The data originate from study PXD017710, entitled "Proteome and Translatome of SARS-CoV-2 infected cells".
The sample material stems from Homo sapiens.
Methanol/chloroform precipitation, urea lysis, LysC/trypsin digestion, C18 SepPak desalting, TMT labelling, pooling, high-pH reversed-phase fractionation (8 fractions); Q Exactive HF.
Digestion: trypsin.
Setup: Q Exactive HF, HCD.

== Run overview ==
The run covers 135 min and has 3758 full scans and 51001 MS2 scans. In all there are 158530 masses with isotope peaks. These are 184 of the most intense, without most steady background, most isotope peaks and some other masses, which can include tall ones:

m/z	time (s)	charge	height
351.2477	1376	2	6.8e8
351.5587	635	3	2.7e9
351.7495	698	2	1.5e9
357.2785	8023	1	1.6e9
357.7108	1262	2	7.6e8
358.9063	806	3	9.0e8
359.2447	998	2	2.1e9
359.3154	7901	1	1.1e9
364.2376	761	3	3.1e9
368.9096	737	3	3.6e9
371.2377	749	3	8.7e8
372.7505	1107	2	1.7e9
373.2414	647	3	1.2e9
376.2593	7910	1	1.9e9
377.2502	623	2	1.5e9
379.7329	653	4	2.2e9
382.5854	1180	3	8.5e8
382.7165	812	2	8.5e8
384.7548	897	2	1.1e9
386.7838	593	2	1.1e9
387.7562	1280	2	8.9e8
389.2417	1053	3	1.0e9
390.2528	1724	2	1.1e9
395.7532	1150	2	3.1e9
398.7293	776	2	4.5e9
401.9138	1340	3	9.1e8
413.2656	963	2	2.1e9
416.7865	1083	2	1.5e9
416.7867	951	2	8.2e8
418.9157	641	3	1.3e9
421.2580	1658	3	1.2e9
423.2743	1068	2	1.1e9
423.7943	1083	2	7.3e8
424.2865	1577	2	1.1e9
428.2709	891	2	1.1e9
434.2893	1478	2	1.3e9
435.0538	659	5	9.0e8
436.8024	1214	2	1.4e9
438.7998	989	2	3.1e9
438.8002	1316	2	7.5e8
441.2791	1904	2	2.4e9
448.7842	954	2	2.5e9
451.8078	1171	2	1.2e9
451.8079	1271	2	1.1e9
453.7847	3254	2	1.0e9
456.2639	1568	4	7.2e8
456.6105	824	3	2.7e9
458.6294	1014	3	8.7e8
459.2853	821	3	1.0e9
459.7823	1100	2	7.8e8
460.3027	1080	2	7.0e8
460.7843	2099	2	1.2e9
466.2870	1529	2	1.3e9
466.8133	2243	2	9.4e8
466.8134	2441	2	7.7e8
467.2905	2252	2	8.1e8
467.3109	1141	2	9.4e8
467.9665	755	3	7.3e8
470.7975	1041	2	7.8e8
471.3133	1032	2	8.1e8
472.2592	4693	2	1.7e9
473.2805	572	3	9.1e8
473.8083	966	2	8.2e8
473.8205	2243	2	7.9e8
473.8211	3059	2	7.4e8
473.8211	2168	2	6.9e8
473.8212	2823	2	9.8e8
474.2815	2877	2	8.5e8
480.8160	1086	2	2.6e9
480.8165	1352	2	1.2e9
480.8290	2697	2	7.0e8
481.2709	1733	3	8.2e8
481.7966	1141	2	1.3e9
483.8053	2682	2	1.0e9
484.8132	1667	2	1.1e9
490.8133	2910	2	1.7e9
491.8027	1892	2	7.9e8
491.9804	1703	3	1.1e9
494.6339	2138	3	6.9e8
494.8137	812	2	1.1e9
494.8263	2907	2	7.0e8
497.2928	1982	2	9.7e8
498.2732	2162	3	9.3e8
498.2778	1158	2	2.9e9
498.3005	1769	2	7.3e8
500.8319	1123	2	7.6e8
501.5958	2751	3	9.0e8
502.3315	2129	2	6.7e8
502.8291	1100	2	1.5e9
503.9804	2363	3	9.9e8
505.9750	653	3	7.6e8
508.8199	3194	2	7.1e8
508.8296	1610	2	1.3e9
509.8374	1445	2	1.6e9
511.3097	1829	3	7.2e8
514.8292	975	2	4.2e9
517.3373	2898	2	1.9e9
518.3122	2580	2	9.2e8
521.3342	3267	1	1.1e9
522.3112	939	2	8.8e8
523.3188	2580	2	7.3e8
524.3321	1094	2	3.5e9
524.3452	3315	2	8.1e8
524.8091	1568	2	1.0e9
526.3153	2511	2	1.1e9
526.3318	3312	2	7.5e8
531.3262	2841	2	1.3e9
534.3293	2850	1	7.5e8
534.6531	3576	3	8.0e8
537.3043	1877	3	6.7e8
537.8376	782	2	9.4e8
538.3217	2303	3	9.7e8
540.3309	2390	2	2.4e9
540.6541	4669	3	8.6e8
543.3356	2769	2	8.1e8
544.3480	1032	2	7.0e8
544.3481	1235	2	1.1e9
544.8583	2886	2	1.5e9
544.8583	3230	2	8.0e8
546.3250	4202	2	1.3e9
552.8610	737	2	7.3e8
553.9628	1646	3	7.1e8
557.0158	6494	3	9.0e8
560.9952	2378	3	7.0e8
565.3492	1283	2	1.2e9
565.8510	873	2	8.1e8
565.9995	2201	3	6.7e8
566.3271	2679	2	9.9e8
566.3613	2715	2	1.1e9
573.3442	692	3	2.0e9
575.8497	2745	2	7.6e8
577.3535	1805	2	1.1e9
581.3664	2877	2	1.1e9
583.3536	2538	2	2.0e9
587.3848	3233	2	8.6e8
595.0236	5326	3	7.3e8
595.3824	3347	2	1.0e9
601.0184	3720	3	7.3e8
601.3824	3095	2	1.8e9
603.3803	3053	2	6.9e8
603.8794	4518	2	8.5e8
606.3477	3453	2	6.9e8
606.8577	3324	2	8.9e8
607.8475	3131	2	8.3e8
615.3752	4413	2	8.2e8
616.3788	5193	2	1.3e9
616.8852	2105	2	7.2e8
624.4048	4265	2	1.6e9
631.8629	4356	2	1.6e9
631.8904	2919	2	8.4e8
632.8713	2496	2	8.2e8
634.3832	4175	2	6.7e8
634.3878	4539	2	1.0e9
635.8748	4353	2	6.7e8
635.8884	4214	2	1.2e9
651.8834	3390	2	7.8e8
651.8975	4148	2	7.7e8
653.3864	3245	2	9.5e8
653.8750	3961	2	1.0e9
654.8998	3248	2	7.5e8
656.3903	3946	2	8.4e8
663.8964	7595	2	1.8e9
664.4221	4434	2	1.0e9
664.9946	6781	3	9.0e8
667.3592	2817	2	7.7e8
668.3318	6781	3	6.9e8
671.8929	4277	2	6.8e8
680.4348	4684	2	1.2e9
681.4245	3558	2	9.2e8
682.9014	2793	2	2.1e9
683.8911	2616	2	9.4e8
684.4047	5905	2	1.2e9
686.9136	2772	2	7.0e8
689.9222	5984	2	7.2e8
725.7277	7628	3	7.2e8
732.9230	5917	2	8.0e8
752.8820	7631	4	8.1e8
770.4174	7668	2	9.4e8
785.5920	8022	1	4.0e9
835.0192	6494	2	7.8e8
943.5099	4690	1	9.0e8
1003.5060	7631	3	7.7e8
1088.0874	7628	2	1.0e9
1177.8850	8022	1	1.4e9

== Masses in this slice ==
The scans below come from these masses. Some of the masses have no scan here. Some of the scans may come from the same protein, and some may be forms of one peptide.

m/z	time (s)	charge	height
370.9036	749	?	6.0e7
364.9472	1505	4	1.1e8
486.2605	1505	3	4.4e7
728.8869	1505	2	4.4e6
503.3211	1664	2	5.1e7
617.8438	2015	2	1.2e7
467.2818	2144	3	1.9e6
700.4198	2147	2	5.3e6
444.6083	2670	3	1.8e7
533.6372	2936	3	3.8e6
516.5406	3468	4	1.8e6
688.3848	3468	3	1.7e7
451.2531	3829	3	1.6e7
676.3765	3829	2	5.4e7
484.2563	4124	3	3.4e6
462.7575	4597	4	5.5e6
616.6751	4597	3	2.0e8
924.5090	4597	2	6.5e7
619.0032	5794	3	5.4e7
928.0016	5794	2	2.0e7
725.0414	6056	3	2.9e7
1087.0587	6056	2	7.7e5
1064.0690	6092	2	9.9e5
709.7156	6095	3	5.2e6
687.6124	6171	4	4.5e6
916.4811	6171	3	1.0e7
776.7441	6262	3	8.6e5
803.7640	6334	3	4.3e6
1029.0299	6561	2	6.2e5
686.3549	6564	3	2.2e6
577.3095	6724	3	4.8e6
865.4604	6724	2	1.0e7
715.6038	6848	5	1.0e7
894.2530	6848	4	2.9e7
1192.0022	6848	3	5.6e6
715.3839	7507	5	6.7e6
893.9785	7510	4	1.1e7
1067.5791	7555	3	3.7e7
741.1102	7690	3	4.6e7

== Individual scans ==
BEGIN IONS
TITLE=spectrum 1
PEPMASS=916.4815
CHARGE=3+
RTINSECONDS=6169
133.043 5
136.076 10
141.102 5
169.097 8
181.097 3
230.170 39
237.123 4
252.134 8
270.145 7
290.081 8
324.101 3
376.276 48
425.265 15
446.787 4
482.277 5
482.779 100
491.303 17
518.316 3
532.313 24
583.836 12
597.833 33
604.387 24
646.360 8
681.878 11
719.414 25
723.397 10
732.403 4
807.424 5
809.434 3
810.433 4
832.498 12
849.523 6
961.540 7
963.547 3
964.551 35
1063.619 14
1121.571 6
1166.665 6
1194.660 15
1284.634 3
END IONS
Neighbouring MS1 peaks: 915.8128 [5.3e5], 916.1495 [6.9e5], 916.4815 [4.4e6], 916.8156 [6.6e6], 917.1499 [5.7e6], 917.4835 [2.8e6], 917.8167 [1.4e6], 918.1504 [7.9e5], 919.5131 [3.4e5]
Rank 1: (tmt)-FK(tmt)DDVMPATYC(cam)EIDLDK(tmt) - firm, 99%
Peak annotations: 482.779: b4^2 | 376.276: y1 | 230.170: tag ion | 964.551: b4 | 597.833: b6^2 | 719.414: y4 | 604.387: y3 | 532.313: b5^2 | 491.303: y2 | 1194.660: b6 | 425.265: b3^2 | 1063.619: b5 | 832.498: y5 | 681.878: b8^2 | 136.076: imm(Y) | 723.397: b9-H2O^2 | 169.097: int. PA | 646.360: b7^2 | 252.134: int. PAT-H2O | 290.081: int. C(cam)E | 270.145: int. PAT | 961.540: y6 | 849.523: b3 | 1121.571: y7 | 1166.665: a6 | 141.102: int. PA-CO | 133.043: imm(C(cam)) | 732.403: b9^2 | 324.101: int. YC(cam) | 1284.634: y8

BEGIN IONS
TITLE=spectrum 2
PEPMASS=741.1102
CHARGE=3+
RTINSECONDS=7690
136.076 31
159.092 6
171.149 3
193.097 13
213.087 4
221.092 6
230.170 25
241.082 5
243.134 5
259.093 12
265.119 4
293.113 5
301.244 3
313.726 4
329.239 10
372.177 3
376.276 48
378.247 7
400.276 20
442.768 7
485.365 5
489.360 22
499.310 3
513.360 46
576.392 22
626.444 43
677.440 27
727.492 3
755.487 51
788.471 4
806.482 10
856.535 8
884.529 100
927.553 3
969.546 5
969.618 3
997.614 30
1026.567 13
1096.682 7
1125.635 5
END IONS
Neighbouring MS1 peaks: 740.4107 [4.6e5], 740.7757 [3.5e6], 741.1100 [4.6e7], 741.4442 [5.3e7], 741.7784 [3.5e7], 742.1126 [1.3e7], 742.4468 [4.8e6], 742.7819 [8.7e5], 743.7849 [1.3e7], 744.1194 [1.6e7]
Rank 1: (tmt)-VAIIEELVVGYETSLK(tmt) - firm, 99%
Peak annotations: 884.529: b6 | 755.487: b5 | 376.276: y1 | 513.360: b3 | 626.444: b4 | 136.076: imm(Y) | 997.614: b7 | 677.440: y4 | 230.170: tag ion | 489.360: y2 | 576.392: y3 | 400.276: b2 | 1026.567: y7 | 193.097: int. GY-CO | 259.093: int. EE | 806.482: y5 | 329.239: b1 | 856.535: a6 | 1096.682: b8 | 221.092: int. GY | 969.546: y6 | 241.082: int. EE-H2O | 1125.635: y8 | 293.113: int. YE | 485.365: a3 | 243.134: int. IE | 788.471: y5-H2O | 265.119: int. YE-CO | 372.177: int. IEE | 301.244: a1 | 969.618: a7 | 727.492: a5

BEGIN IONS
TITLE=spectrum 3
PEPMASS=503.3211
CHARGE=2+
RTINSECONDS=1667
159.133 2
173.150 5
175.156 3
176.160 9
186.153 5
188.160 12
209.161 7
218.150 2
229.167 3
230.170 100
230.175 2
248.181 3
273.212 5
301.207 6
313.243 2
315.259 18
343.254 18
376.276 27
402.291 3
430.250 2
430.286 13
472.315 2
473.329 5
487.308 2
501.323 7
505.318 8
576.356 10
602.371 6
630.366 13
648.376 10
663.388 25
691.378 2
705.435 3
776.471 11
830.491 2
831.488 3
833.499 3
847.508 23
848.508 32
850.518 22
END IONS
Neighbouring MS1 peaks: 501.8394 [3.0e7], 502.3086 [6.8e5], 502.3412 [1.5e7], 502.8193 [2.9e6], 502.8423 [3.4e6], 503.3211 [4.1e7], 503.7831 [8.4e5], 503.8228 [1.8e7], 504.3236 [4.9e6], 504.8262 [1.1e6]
Rank 1: no peptide assigned

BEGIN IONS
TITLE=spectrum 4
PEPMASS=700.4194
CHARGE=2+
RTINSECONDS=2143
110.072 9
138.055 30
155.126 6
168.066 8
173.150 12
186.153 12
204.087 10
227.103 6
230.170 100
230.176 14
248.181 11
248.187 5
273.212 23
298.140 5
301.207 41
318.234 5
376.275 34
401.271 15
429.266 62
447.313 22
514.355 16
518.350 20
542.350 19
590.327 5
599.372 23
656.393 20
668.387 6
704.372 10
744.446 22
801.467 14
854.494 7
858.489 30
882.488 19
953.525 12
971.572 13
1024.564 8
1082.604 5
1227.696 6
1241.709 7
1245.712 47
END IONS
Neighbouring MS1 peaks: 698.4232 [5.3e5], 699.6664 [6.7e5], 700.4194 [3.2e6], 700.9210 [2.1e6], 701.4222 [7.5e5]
Rank 1: (tmt)-AQLGGPEAAK(tmt) - firm, 99%
Peak annotations: 230.170: tag ion | 429.266: b2 | 301.207: b1 | 376.275: y1 | 858.489: y7 | 273.212: a1 | 599.372: b4 | 744.446: y5 | 447.313: y2 | 518.350: y3 | 656.393: b5 | 882.488: b7 | 542.350: b3 | 514.355: a3 | 401.271: a2 | 801.467: y6 | 971.572: y8 | 953.525: b8 | 1024.564: b9 | 854.494: a7 | 227.103: int. PE | 1082.604: y9-NH3 | 298.140: int. PEA

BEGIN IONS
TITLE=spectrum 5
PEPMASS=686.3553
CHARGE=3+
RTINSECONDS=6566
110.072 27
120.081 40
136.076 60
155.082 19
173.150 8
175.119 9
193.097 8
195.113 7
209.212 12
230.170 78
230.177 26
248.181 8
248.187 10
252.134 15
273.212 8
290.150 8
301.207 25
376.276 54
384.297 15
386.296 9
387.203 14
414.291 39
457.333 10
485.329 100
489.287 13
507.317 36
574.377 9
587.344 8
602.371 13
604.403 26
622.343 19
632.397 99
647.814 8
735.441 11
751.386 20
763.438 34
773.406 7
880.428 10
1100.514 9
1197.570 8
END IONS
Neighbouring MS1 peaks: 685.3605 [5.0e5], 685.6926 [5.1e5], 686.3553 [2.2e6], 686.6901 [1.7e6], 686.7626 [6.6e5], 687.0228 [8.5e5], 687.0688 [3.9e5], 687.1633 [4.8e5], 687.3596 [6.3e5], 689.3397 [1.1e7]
Rank 1: (tmt)-ALAFMPPGYEEDMK(tmt) - firm, 99%
Peak annotations: 485.329: b3 | 632.397: b4 | 230.170: tag ion | 136.076: imm(Y) | 376.276: y1 | 120.081: imm(F) | 414.291: b2 | 507.317: y2 | 763.438: b5 | 604.403: a4 | 301.207: b1 | 751.386: y4 | 622.343: y3 | 155.082: int. PG | 252.134: int. PPG | 735.441: a5 | 880.428: y5 | 457.333: a3 | 386.296: a2 | 1100.514: y7 | 273.212: a1 | 647.814: y9^2 | 1197.570: y8 | 195.113: int. PP

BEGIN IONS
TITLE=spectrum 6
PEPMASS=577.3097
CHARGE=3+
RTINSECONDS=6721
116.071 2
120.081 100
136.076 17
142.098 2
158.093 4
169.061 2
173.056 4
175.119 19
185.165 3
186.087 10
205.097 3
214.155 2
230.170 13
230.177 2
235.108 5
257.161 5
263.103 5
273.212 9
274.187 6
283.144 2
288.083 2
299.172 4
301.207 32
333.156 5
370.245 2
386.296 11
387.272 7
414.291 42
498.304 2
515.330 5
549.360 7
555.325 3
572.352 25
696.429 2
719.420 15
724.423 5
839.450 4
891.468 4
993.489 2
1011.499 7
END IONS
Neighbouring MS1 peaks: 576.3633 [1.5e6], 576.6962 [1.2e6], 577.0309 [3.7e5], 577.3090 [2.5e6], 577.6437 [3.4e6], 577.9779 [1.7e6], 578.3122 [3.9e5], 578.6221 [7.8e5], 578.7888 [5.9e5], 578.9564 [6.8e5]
Rank 1: (tmt)-AIYFDGDFGQIVR - firm, 99%
Peak annotations: 120.081: imm(F) | 414.291: b2 | 301.207: b1 | 572.352: y5 | 175.119: y1 | 136.076: imm(Y) | 719.420: y6 | 230.170: tag ion | 386.296: a2 | 186.087: int. GQ | 273.212: a1 | 549.360: a3 | 1011.499: b7 | 387.272: y3 | 274.187: y2 | 263.103: int. FD | 257.161: y2-NH3 | 515.330: y4 | 235.108: int. FD-CO | 333.156: int. FGQ | 724.423: b4 | 839.450: b5 | 299.172: int. GQI | 891.468: y8 | 173.056: int. DG | 158.093: y1-NH3 | 555.325: y5-NH3 | 205.097: int. FG | 696.429: a4 | 370.245: y3-NH3 | 498.304: y4-NH3 | 288.083: int. DGD | 993.489: b7-H2O

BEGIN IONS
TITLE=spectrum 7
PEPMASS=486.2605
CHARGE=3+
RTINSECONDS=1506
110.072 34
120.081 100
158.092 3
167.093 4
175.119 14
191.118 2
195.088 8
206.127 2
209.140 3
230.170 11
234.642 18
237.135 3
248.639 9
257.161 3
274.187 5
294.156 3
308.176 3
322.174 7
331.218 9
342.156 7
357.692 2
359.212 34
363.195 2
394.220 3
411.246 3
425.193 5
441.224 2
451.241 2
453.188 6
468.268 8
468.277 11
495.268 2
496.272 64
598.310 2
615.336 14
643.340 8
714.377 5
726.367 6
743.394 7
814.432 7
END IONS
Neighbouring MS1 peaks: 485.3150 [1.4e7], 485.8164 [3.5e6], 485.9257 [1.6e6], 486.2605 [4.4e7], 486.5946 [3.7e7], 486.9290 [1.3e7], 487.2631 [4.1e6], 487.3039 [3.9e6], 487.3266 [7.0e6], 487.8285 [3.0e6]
Rank 1: (tmt)-EHFAQFGHVR - firm, 99%
Peak annotations: 120.081: imm(F) | 496.272: b2 | 359.212: b1 | 110.072: imm(H) | 615.336: y5 | 175.119: y1 | 468.277: a2 | 230.170: tag ion | 331.218: a1 | 248.639: b2^2 | 195.088: int. GH | 468.268: y4 | 643.340: b3 | 342.156: int. FGH | 743.394: y6 | 322.174: b3^2 | 814.432: y7 | 726.367: y6-NH3 | 714.377: b4 | 274.187: y2 | 167.093: int. GH-CO | 237.135: int. HV | 411.246: y3 | 209.140: int. HV-CO | 394.220: y3-NH3 | 294.156: int. GHV | 257.161: y2-NH3 | 158.092: y1-NH3 | 451.241: y4-NH3 | 357.692: b4^2 | 206.127: y3^2 | 598.310: y5-NH3 | 441.224: int. FGHV

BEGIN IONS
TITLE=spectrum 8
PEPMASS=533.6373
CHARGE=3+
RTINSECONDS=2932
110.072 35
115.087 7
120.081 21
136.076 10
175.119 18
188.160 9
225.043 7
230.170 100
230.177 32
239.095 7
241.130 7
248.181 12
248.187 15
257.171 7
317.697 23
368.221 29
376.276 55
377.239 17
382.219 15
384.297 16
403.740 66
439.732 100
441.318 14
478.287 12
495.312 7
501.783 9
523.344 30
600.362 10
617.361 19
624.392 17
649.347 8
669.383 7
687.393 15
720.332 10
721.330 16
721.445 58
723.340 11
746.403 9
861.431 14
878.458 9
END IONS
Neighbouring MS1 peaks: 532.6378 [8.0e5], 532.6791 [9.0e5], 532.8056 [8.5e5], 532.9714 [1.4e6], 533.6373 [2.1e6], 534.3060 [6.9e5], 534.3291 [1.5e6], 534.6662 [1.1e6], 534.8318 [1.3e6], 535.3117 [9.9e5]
Rank 1: (tmt)-FTREDPTFK(tmt) - firm, 99%
Peak annotations: 230.170: tag ion | 439.732: b5^2 | 721.445: y4 | 376.276: y1 | 523.344: y2 | 317.697: b3^2 | 120.081: imm(F) | 617.361: b3-NH3 | 624.392: y3 | 377.239: b1 | 382.219: b4^2 | 861.431: b5-NH3 | 478.287: b2 | 878.458: b5 | 746.403: b4-NH3

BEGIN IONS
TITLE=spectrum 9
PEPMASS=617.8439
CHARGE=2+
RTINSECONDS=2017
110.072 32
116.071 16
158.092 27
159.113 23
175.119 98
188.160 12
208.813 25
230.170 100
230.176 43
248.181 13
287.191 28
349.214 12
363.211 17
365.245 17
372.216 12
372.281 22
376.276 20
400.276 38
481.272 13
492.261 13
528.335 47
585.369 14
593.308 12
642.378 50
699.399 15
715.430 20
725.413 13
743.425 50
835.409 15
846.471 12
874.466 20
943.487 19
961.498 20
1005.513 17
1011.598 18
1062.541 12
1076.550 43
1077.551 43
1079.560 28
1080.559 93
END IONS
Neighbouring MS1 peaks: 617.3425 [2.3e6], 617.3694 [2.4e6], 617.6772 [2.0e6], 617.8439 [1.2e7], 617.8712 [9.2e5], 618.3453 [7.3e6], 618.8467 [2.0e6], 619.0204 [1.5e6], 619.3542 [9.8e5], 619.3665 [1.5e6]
Rank 1: (tmt)-GLQNTMSVR - firm, 99%
Peak annotations: 230.170: tag ion | 175.119: y1 | 743.425: b5 | 642.378: b4 | 528.335: b3 | 400.276: b2 | 287.191: b1 | 158.092: y1-NH3 | 372.281: a2 | 715.430: a5 | 874.466: b6 | 961.498: b7 | 943.487: b7-H2O | 835.409: y7 | 492.261: y4 | 725.413: b5-H2O | 846.471: a6 | 593.308: y5

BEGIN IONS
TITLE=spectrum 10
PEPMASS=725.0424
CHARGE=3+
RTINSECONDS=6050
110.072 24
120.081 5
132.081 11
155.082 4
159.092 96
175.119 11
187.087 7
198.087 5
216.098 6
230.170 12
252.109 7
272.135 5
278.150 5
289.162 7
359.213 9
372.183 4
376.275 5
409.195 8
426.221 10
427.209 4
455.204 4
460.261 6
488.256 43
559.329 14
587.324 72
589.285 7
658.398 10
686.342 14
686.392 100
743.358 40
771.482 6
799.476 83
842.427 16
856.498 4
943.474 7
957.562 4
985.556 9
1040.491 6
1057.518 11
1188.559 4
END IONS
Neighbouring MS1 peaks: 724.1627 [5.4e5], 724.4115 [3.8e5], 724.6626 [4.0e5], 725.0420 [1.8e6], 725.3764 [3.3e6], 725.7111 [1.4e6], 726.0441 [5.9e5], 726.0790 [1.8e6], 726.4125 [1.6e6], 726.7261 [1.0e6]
Rank 1: (tmt)-EEVVLWMNTVGPYHNR - firm, 99%
Peak annotations: 686.392: b4 | 159.092: imm(W) | 799.476: b5 | 587.324: b3 | 488.256: b2 | 743.358: y6 | 110.072: imm(H) | 842.427: y7 | 559.329: a3 | 686.342: y5 | 230.170: tag ion | 175.119: y1 | 1057.518: y9 | 658.398: a4 | 426.221: y3 | 359.213: b1 | 985.556: b6 | 409.195: y3-NH3 | 943.474: y8 | 589.285: y4 | 289.162: y2 | 252.109: int. HN | 1040.491: y9-NH3 | 771.482: a5 | 216.098: int. NT | 460.261: a2 | 198.087: int. NT-H2O | 272.135: y2-NH3 | 455.204: int. GPYH | 1188.559: y10 | 957.562: a6 | 372.183: y6^2 | 155.082: int. GP

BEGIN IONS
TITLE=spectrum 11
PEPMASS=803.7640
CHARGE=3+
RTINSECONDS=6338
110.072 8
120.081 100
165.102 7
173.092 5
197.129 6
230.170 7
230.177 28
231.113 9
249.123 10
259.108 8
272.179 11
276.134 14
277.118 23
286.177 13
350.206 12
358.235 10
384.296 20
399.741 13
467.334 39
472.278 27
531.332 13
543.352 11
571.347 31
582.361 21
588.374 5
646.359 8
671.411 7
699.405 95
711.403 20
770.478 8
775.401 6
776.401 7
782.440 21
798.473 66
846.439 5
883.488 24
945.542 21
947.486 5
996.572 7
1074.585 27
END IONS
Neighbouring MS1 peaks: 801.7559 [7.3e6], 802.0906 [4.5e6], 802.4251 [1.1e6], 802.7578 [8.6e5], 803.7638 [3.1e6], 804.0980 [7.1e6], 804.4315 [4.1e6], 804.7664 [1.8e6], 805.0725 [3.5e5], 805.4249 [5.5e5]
Rank 1: unknown

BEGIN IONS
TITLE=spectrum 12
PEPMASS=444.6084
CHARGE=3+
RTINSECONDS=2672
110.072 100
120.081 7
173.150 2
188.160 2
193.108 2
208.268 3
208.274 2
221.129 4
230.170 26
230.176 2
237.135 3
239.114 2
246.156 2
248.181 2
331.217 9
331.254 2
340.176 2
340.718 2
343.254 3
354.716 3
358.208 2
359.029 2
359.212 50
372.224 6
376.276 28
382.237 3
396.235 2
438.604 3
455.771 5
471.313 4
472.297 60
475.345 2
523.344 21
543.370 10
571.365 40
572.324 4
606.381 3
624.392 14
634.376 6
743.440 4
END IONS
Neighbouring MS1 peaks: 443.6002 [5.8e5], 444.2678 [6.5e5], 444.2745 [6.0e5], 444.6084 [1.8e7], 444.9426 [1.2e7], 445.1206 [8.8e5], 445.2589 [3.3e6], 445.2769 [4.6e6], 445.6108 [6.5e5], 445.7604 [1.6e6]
Rank 1: (tmt)-EIVHTFK(tmt) - firm, 99%
Peak annotations: 110.072: imm(H) | 472.297: b2 | 359.212: b1 | 571.365: b3 | 376.276: y1 | 230.170: tag ion | 523.344: y2 | 624.392: y3 | 543.370: a3 | 331.217: a1 | 120.081: imm(F) | 372.224: y4-H2O^2 | 743.440: y4-H2O | 606.381: y3-H2O | 438.604: p-H2O^3 | 354.716: b4^2 | 237.135: int. VH | 239.114: int. HT | 396.235: b5-H2O^2

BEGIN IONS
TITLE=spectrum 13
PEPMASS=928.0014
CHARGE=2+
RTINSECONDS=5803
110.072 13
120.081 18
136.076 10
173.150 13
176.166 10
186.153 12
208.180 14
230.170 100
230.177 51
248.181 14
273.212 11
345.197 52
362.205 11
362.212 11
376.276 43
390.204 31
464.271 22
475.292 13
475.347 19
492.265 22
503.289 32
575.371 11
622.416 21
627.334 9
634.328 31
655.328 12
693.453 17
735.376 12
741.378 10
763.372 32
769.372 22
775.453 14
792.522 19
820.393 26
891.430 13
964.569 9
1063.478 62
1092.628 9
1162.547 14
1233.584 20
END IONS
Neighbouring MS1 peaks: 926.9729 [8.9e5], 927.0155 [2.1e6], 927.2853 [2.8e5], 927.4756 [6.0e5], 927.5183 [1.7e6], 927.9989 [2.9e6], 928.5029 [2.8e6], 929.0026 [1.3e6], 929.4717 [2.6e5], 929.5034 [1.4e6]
Rank 1: (tmt)-C(cam)LMEGAGDVAFVK(tmt) - firm, 99%
Peak annotations: 230.170: tag ion | 1063.478: b8 | 376.276: y1 | 763.372: b4 | 503.289: b2 | 390.204: b1 | 634.328: b3 | 820.393: b5 | 622.416: y3 | 1233.584: b10 | 475.347: y2 | 792.522: y5 | 120.081: imm(F) | 693.453: y4 | 1162.547: b9 | 475.292: a2 | 891.430: b6 | 735.376: a4 | 362.205: a1 | 1092.628: y9 | 964.569: y7

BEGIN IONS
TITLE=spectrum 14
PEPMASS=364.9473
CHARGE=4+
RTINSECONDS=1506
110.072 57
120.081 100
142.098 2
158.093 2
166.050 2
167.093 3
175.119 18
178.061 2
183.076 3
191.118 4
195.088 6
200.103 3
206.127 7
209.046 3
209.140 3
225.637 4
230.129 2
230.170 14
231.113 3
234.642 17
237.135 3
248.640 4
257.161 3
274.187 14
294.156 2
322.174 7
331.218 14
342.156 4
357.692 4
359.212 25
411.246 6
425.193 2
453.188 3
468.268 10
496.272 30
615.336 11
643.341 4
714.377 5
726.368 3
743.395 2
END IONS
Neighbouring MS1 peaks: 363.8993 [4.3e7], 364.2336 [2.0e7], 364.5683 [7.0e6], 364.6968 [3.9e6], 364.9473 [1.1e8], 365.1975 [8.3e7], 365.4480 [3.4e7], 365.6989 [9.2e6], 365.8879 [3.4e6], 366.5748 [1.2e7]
Same neutral mass as scan 7, in a different charge state and at about the same time. Shared peaks include that scan's b4^2, y1, y2, y3, y3^2, y4, y5 and y6.
Rank 1: (tmt)-EHFAQFGHVR - firm, 99%
Peak annotations: 120.081: imm(F) | 110.072: imm(H) | 496.272: b2 | 359.212: b1 | 175.119: y1 | 230.170: tag ion | 274.187: y2 | 331.218: a1 | 615.336: y5 | 468.268: y4 | 322.174: b3^2 | 206.127: y3^2 | 195.088: int. GH | 411.246: y3 | 714.377: b4 | 643.341: b3 | 357.692: b4^2 | 248.640: b2^2 | 342.156: int. FGH | 167.093: int. GH-CO | 726.368: y6-NH3 | 209.140: int. HV-CO | 237.135: int. HV | 200.103: int. AQ | 257.161: y2-NH3 | 158.093: y1-NH3 | 294.156: int. GHV | 743.395: y6

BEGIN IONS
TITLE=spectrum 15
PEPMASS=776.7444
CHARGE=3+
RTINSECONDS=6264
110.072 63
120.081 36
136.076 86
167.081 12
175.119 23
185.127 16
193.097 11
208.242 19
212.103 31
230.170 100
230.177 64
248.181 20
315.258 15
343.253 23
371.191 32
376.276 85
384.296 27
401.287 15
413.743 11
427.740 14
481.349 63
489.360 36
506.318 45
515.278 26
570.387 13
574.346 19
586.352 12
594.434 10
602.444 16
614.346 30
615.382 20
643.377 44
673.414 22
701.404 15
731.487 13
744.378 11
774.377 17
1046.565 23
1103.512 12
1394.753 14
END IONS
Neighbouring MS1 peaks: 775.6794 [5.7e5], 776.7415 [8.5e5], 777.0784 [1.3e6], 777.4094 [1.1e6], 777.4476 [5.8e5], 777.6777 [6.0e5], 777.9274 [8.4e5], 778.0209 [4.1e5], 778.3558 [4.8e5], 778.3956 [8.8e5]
Rank 1: (tmt)-NGNVC(cam)TNNISMYELLK(tmt) - firm, 99%
Peak annotations: 230.170: tag ion | 136.076: imm(Y) | 376.276: y1 | 489.360: y2 | 614.346: b4 | 515.278: b3 | 774.377: b5 | 602.444: y3 | 731.487: y4 | 1103.512: b8 | 586.352: a4

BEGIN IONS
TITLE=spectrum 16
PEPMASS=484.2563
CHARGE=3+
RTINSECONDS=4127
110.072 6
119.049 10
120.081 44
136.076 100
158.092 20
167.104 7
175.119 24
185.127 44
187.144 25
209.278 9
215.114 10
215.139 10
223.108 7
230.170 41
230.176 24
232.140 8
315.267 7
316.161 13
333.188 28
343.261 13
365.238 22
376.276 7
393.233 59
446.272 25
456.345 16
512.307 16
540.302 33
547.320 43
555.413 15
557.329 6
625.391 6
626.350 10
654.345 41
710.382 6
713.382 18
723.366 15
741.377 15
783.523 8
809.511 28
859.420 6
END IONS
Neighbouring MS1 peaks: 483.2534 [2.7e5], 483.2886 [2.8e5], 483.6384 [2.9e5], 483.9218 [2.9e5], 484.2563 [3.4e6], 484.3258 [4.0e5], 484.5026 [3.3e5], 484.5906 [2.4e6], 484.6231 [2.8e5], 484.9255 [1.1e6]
Rank 1: (tmt)-YFNSYTLTGR - firm, 99%
Peak annotations: 136.076: imm(Y) | 393.233: b1 | 120.081: imm(F) | 547.320: y5 | 230.170: tag ion | 654.345: b3 | 540.302: b2 | 333.188: y3 | 446.272: y4 | 187.144: int. TL-CO | 175.119: y1 | 365.238: a1 | 158.092: y1-NH3 | 713.382: a4 | 512.307: a2 | 741.377: b4 | 723.366: b4-H2O | 316.161: y3-NH3 | 215.139: int. TL | 626.350: a3 | 215.114: y2-NH3 | 232.140: y2 | 710.382: y6

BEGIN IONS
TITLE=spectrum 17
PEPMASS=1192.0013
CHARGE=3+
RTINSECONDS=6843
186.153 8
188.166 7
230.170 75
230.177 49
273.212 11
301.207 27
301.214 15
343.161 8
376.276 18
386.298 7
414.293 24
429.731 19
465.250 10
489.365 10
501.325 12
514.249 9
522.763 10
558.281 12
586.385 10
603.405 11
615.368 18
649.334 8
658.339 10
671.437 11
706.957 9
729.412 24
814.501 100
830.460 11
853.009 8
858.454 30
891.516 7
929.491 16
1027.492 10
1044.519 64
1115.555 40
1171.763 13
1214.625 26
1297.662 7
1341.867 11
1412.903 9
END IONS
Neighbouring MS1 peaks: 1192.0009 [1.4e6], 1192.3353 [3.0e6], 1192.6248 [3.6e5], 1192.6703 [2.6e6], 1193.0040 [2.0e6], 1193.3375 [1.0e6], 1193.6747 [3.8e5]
Rank 1: (tmt)-AISNNEADAVTLDGGLVYEAGLK(tmt)PNNLK(tmt) - firm, 99%
Peak annotations: 814.501: y5 | 230.170: tag ion | 1044.519: b8 | 1115.555: b9 | 858.454: b6 | 301.207: b1 | 1214.625: b10 | 729.412: b5 | 414.293: b2 | 376.276: y1 | 615.368: b4 | 929.491: b7 | 1171.763: y6 | 501.325: b3 | 273.212: a1 | 1341.867: y8 | 603.405: y3 | 830.460: a6 | 671.437: y8^2 | 489.365: y2 | 586.385: y6^2 | 1027.492: b8-NH3 | 706.957: y9^2 | 1412.903: y9 | 853.009: y11^2 | 343.161: int. LDGG | 1297.662: b11-H2O | 386.298: a2

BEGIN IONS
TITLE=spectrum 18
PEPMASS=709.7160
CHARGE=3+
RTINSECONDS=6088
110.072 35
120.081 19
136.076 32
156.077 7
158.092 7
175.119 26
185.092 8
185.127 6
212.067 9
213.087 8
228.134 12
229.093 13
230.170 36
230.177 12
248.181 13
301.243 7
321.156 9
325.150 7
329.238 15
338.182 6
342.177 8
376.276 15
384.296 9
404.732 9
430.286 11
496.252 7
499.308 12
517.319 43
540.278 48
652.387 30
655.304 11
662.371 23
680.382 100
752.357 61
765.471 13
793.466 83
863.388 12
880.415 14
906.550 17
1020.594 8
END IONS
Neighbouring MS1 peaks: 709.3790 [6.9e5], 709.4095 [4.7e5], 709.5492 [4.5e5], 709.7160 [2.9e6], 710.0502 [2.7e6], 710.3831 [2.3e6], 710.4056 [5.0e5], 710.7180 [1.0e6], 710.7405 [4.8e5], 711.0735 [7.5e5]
Rank 1: (tmt)-VTSYIINNLQPDTTYR - firm, 99%
Peak annotations: 680.382: b4 | 793.466: b5 | 752.357: y6 | 540.278: y4 | 517.319: b3 | 230.170: tag ion | 136.076: imm(Y) | 652.387: a4 | 175.119: y1 | 662.371: b4-H2O | 906.550: b6 | 329.238: b1 | 880.415: y7 | 765.471: a5 | 229.093: int. NN | 228.134: int. IN | 499.308: b3-H2O | 863.388: y7-NH3 | 655.304: y5 | 430.286: b2 | 321.156: y2-NH3 | 185.092: int. PD-CO | 1020.594: b7 | 213.087: int. PD | 342.177: int. INN | 301.243: a1 | 158.092: y1-NH3 | 338.182: y2

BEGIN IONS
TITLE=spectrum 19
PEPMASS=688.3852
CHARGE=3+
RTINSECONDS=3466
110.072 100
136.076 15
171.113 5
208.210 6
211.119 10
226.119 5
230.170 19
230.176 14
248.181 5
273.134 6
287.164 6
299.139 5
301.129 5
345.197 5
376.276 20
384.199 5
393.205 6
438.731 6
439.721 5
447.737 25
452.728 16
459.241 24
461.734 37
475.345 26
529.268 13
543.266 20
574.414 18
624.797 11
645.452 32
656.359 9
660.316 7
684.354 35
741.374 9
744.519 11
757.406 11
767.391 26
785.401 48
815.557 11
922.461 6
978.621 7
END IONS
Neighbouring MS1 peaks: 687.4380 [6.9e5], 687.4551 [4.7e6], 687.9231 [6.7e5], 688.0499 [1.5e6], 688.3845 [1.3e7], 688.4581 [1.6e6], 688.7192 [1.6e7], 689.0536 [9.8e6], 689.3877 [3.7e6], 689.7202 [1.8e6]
Rank 1: (tmt)-DNPQTHYYAVAVVK(tmt) - firm, 99%
Peak annotations: 110.072: imm(H) | 785.401: b5 | 461.734: b6^2 | 684.354: b4 | 645.452: y4 | 475.345: y2 | 767.391: b5-H2O | 459.241: b2 | 376.276: y1 | 543.266: b7^2 | 230.170: tag ion | 574.414: y3 | 452.728: b6-H2O^2 | 136.076: imm(Y) | 624.797: b8^2 | 744.519: y5 | 757.406: a5 | 815.557: y6 | 656.359: a4 | 978.621: y7 | 660.316: b9^2 | 922.461: b6 | 273.134: int. HY-CO | 226.119: int. PQ | 301.129: int. HY | 171.113: int. AV | 345.197: b1

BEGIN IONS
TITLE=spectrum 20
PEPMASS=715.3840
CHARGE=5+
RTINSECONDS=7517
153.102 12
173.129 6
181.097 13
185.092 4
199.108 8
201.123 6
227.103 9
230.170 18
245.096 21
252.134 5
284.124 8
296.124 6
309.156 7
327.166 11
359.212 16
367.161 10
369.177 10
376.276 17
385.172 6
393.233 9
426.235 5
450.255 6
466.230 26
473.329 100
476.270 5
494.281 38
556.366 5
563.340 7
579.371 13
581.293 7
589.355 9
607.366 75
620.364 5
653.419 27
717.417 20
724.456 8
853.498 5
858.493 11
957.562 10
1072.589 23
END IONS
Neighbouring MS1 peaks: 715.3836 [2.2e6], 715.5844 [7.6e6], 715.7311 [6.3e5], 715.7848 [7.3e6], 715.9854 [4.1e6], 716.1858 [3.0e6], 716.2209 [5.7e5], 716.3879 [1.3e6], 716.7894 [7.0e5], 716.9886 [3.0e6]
Rank 1: (tmt)-YTLPPGVDPTQVSSSLSPEGTLTVEAPM(ox)PK(tmt) - good, 90%
Peak annotations: 473.329: y2 | 607.366: b3 | 494.281: b2 | 653.419: y4-CH4SO | 466.230: int. PPGVD | 1072.589: b8 | 245.096: int. PM(ox) | 717.417: y4 | 230.170: tag ion | 376.276: y1 | 359.212: y4^2 | 181.097: int. PT-H2O | 579.371: a3 | 858.493: b6 | 327.166: int. PTQ | 957.562: b7 | 369.177: int. PGVD | 227.103: int. PE | 589.355: b3-H2O | 393.233: b1 | 199.108: int. PT | 284.124: int. PEG | 724.456: y5-CH4SO | 309.156: int. PTQ-H2O | 173.129: int. SL-CO | 201.123: int. SL | 385.172: int. PEGT | 252.134: int. PPG | 620.364: y3 | 476.270: b2-H2O | 556.366: y3-CH4SO | 426.235: int. PTQV | 853.498: y6-CH4SO | 185.092: int. SP

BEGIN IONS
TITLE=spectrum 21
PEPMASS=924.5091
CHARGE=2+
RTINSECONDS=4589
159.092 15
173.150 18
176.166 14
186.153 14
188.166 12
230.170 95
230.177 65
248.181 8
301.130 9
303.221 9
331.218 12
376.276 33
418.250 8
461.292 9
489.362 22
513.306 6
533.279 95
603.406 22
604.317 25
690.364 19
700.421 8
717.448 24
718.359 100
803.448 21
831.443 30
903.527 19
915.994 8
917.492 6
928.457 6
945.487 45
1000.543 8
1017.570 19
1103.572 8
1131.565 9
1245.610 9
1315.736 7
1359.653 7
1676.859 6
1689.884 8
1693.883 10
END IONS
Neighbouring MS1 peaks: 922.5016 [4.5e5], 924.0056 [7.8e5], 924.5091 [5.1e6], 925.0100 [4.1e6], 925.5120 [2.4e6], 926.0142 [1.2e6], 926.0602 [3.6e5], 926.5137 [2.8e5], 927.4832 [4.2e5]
Rank 1: (tmt)-TSDANINWNNLK(tmt) - firm, 99%
Peak annotations: 718.359: b5 | 533.279: b3 | 230.170: tag ion | 945.487: b7 | 376.276: y1 | 831.443: b6 | 604.317: b4 | 717.448: y4 | 489.362: y2 | 603.406: y3 | 803.448: a6 | 690.364: a5 | 903.527: y5 | 1017.570: y6 | 159.092: imm(W) | 331.218: b1 | 301.130: int. NW | 303.221: a1 | 1131.565: b8 | 1245.610: b9 | 1103.572: a8 | 700.421: y4-NH3 | 915.994: p-NH3^2 | 418.250: b2 | 1000.543: y6-NH3 | 1359.653: b10 | 1315.736: y9 | 917.492: a7 | 928.457: b7-NH3

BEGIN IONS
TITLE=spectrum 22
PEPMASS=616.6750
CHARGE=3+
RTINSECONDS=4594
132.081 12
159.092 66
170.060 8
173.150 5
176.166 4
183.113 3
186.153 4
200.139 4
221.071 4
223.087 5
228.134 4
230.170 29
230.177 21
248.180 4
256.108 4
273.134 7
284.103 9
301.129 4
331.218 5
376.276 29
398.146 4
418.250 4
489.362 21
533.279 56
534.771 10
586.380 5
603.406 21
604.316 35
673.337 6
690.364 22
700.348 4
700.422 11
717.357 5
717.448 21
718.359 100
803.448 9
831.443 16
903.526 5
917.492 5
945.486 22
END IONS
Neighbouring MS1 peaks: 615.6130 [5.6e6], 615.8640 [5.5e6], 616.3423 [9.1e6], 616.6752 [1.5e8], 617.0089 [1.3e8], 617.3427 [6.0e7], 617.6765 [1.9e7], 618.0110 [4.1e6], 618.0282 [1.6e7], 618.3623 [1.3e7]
Same neutral mass as scan 21, in a different charge state and at about the same time. Shared peaks include scan 21's b5, b6, b7, y1, y2, y3, y4 and y5.
Rank 1: (tmt)-TSDANINWNNLK(tmt) - firm, 99%
Peak annotations: 718.359: b5 | 159.092: imm(W) | 533.279: b3 | 604.316: b4 | 230.170: tag ion | 376.276: y1 | 690.364: a5 | 945.486: b7 | 717.448: y4 | 489.362: y2 | 603.406: y3 | 831.443: b6 | 700.422: y4-NH3 | 803.448: a6 | 273.134: int. NW-CO | 586.380: y3-NH3 | 917.492: a7 | 903.526: y5 | 331.218: b1 | 200.139: int. NI-CO | 228.134: int. NI | 418.250: b2 | 700.348: b5-H2O | 301.129: int. NW

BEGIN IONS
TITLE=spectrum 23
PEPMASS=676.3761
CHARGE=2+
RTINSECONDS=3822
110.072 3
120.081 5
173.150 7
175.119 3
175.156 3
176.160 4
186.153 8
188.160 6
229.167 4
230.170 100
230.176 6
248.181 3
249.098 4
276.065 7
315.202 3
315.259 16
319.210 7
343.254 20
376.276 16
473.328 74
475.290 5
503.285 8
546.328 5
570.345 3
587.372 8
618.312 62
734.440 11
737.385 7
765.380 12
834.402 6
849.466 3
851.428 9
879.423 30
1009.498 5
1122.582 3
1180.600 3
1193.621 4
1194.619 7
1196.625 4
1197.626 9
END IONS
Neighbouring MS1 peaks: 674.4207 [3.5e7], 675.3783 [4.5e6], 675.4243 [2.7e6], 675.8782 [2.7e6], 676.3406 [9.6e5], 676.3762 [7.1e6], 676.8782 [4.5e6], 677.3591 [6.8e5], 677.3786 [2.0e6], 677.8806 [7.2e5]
Rank 1: (tmt)-LC(cam)DFNPK(tmt) - firm, 99%
Peak annotations: 230.170: tag ion | 473.328: y2 | 618.312: b3 | 879.423: b5 | 343.254: b1 | 315.259: a1 | 376.276: y1 | 765.380: b4 | 734.440: y4 | 851.428: a5 | 503.285: b2 | 587.372: y3 | 276.065: int. C(cam)D | 737.385: a4 | 475.290: a2 | 1009.498: y6 | 120.081: imm(F) | 849.466: y5 | 570.345: y3-NH3

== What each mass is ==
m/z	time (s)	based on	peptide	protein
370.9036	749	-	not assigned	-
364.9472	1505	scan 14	(tmt)-EHFAQFGHVR	SLIRP
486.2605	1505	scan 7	(tmt)-EHFAQFGHVR	SLIRP
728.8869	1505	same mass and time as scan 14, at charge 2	(tmt)-EHFAQFGHVR	SLIRP
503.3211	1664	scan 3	not assigned	-
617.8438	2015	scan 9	(tmt)-GLQNTMSVR	WDR36
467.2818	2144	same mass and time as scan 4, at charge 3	(tmt)-AQLGGPEAAK(tmt)	HSPB1
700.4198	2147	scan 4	(tmt)-AQLGGPEAAK(tmt)	HSPB1
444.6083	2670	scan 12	(tmt)-EIVHTFK(tmt)	WDR36
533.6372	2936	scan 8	(tmt)-FTREDPTFK(tmt)	GFM1
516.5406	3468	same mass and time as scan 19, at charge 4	(tmt)-DNPQTHYYAVAVVK(tmt)	TF of Bos taurus, a contaminant
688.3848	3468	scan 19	(tmt)-DNPQTHYYAVAVVK(tmt)	TF of Bos taurus, a contaminant
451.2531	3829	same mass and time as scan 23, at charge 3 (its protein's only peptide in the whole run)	(tmt)-LC(cam)DFNPK(tmt)	CLTB (or a close relative) (rests on one peptide)
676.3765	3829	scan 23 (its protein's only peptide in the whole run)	(tmt)-LC(cam)DFNPK(tmt)	CLTB (or a close relative) (rests on one peptide)
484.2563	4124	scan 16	(tmt)-YFNSYTLTGR	ATP5MK
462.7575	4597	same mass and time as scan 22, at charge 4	(tmt)-TSDANINWNNLK(tmt)	TF of Bos taurus, a contaminant
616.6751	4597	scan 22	(tmt)-TSDANINWNNLK(tmt)	TF of Bos taurus, a contaminant
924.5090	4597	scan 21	(tmt)-TSDANINWNNLK(tmt)	TF of Bos taurus, a contaminant
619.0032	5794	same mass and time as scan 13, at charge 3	(tmt)-C(cam)LMEGAGDVAFVK(tmt)	TF of Bos taurus, a contaminant
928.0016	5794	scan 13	(tmt)-C(cam)LMEGAGDVAFVK(tmt)	TF of Bos taurus, a contaminant
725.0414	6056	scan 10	(tmt)-EEVVLWMNTVGPYHNR	TM9SF3
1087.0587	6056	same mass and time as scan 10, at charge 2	(tmt)-EEVVLWMNTVGPYHNR	TM9SF3
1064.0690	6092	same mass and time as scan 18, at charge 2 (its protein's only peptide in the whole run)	(tmt)-VTSYIINNLQPDTTYR	FNDC3A (rests on one peptide)
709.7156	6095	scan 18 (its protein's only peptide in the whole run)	(tmt)-VTSYIINNLQPDTTYR	FNDC3A (rests on one peptide)
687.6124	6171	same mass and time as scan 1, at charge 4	(tmt)-FK(tmt)DDVMPATYC(cam)EIDLDK(tmt)	TM9SF3
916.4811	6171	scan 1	(tmt)-FK(tmt)DDVMPATYC(cam)EIDLDK(tmt)	TM9SF3
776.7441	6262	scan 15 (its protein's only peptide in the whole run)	(tmt)-NGNVC(cam)TNNISMYELLK(tmt)	DENND5B (rests on one peptide)
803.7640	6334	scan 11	not assigned	-
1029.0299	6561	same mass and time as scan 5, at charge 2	(tmt)-ALAFMPPGYEEDMK(tmt)	NAA15
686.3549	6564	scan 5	(tmt)-ALAFMPPGYEEDMK(tmt)	NAA15
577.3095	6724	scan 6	(tmt)-AIYFDGDFGQIVR	GFM1
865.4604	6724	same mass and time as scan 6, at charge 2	(tmt)-AIYFDGDFGQIVR	GFM1
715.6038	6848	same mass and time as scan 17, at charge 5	(tmt)-AISNNEADAVTLDGGLVYEAGLK(tmt)PNNLK(tmt)	TF of Bos taurus, a contaminant
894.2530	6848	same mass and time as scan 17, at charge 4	(tmt)-AISNNEADAVTLDGGLVYEAGLK(tmt)PNNLK(tmt)	TF of Bos taurus, a contaminant
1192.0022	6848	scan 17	(tmt)-AISNNEADAVTLDGGLVYEAGLK(tmt)PNNLK(tmt)	TF of Bos taurus, a contaminant
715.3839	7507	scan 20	(tmt)-YTLPPGVDPTQVSSSLSPEGTLTVEAPM(ox)PK(tmt)	HSPB1
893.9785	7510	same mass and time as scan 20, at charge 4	(tmt)-YTLPPGVDPTQVSSSLSPEGTLTVEAPM(ox)PK(tmt)	HSPB1
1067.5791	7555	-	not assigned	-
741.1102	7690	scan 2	(tmt)-VAIIEELVVGYETSLK(tmt)	NAA15

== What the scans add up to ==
- Scans 1 and 10: 2 peptides of Transmembrane 9 superfamily member 3 (TM9SF3, Q9HD45). These scans cover residues 39-54 and 98-114 of its 589 residues.
- Scans 2 and 5: 2 peptides of N-alpha-acetyltransferase 15, NatA auxiliary subunit (NAA15, Q9BXJ9). These scans cover residues 339-354 and 835-848 of its 866 residues.
- Scans 4 and 20: 2 peptides of Heat shock protein beta-1 (HSPB1, P04792). These scans cover residues 142-171 and 189-198 of its 205 residues.
- Scans 6 and 8: 2 peptides of Elongation factor G, mitochondrial (GFM1, Q96RP9). These scans cover residues 222-234 and 473-481 of its 751 residues.
- Scans 9 and 12: 2 peptides of WD repeat-containing protein 36 (WDR36, Q8NI36). These scans cover residues 97-103 and 376-384 of its 895 residues.
- Scans 13, 17, 19, 21 and 22: 4 peptides of Serotransferrin (TF, Q29443, Bos taurus), a common contaminant. These scans cover residues 69-96, 107-120, 217-229 and 457-468 of its 704 residues.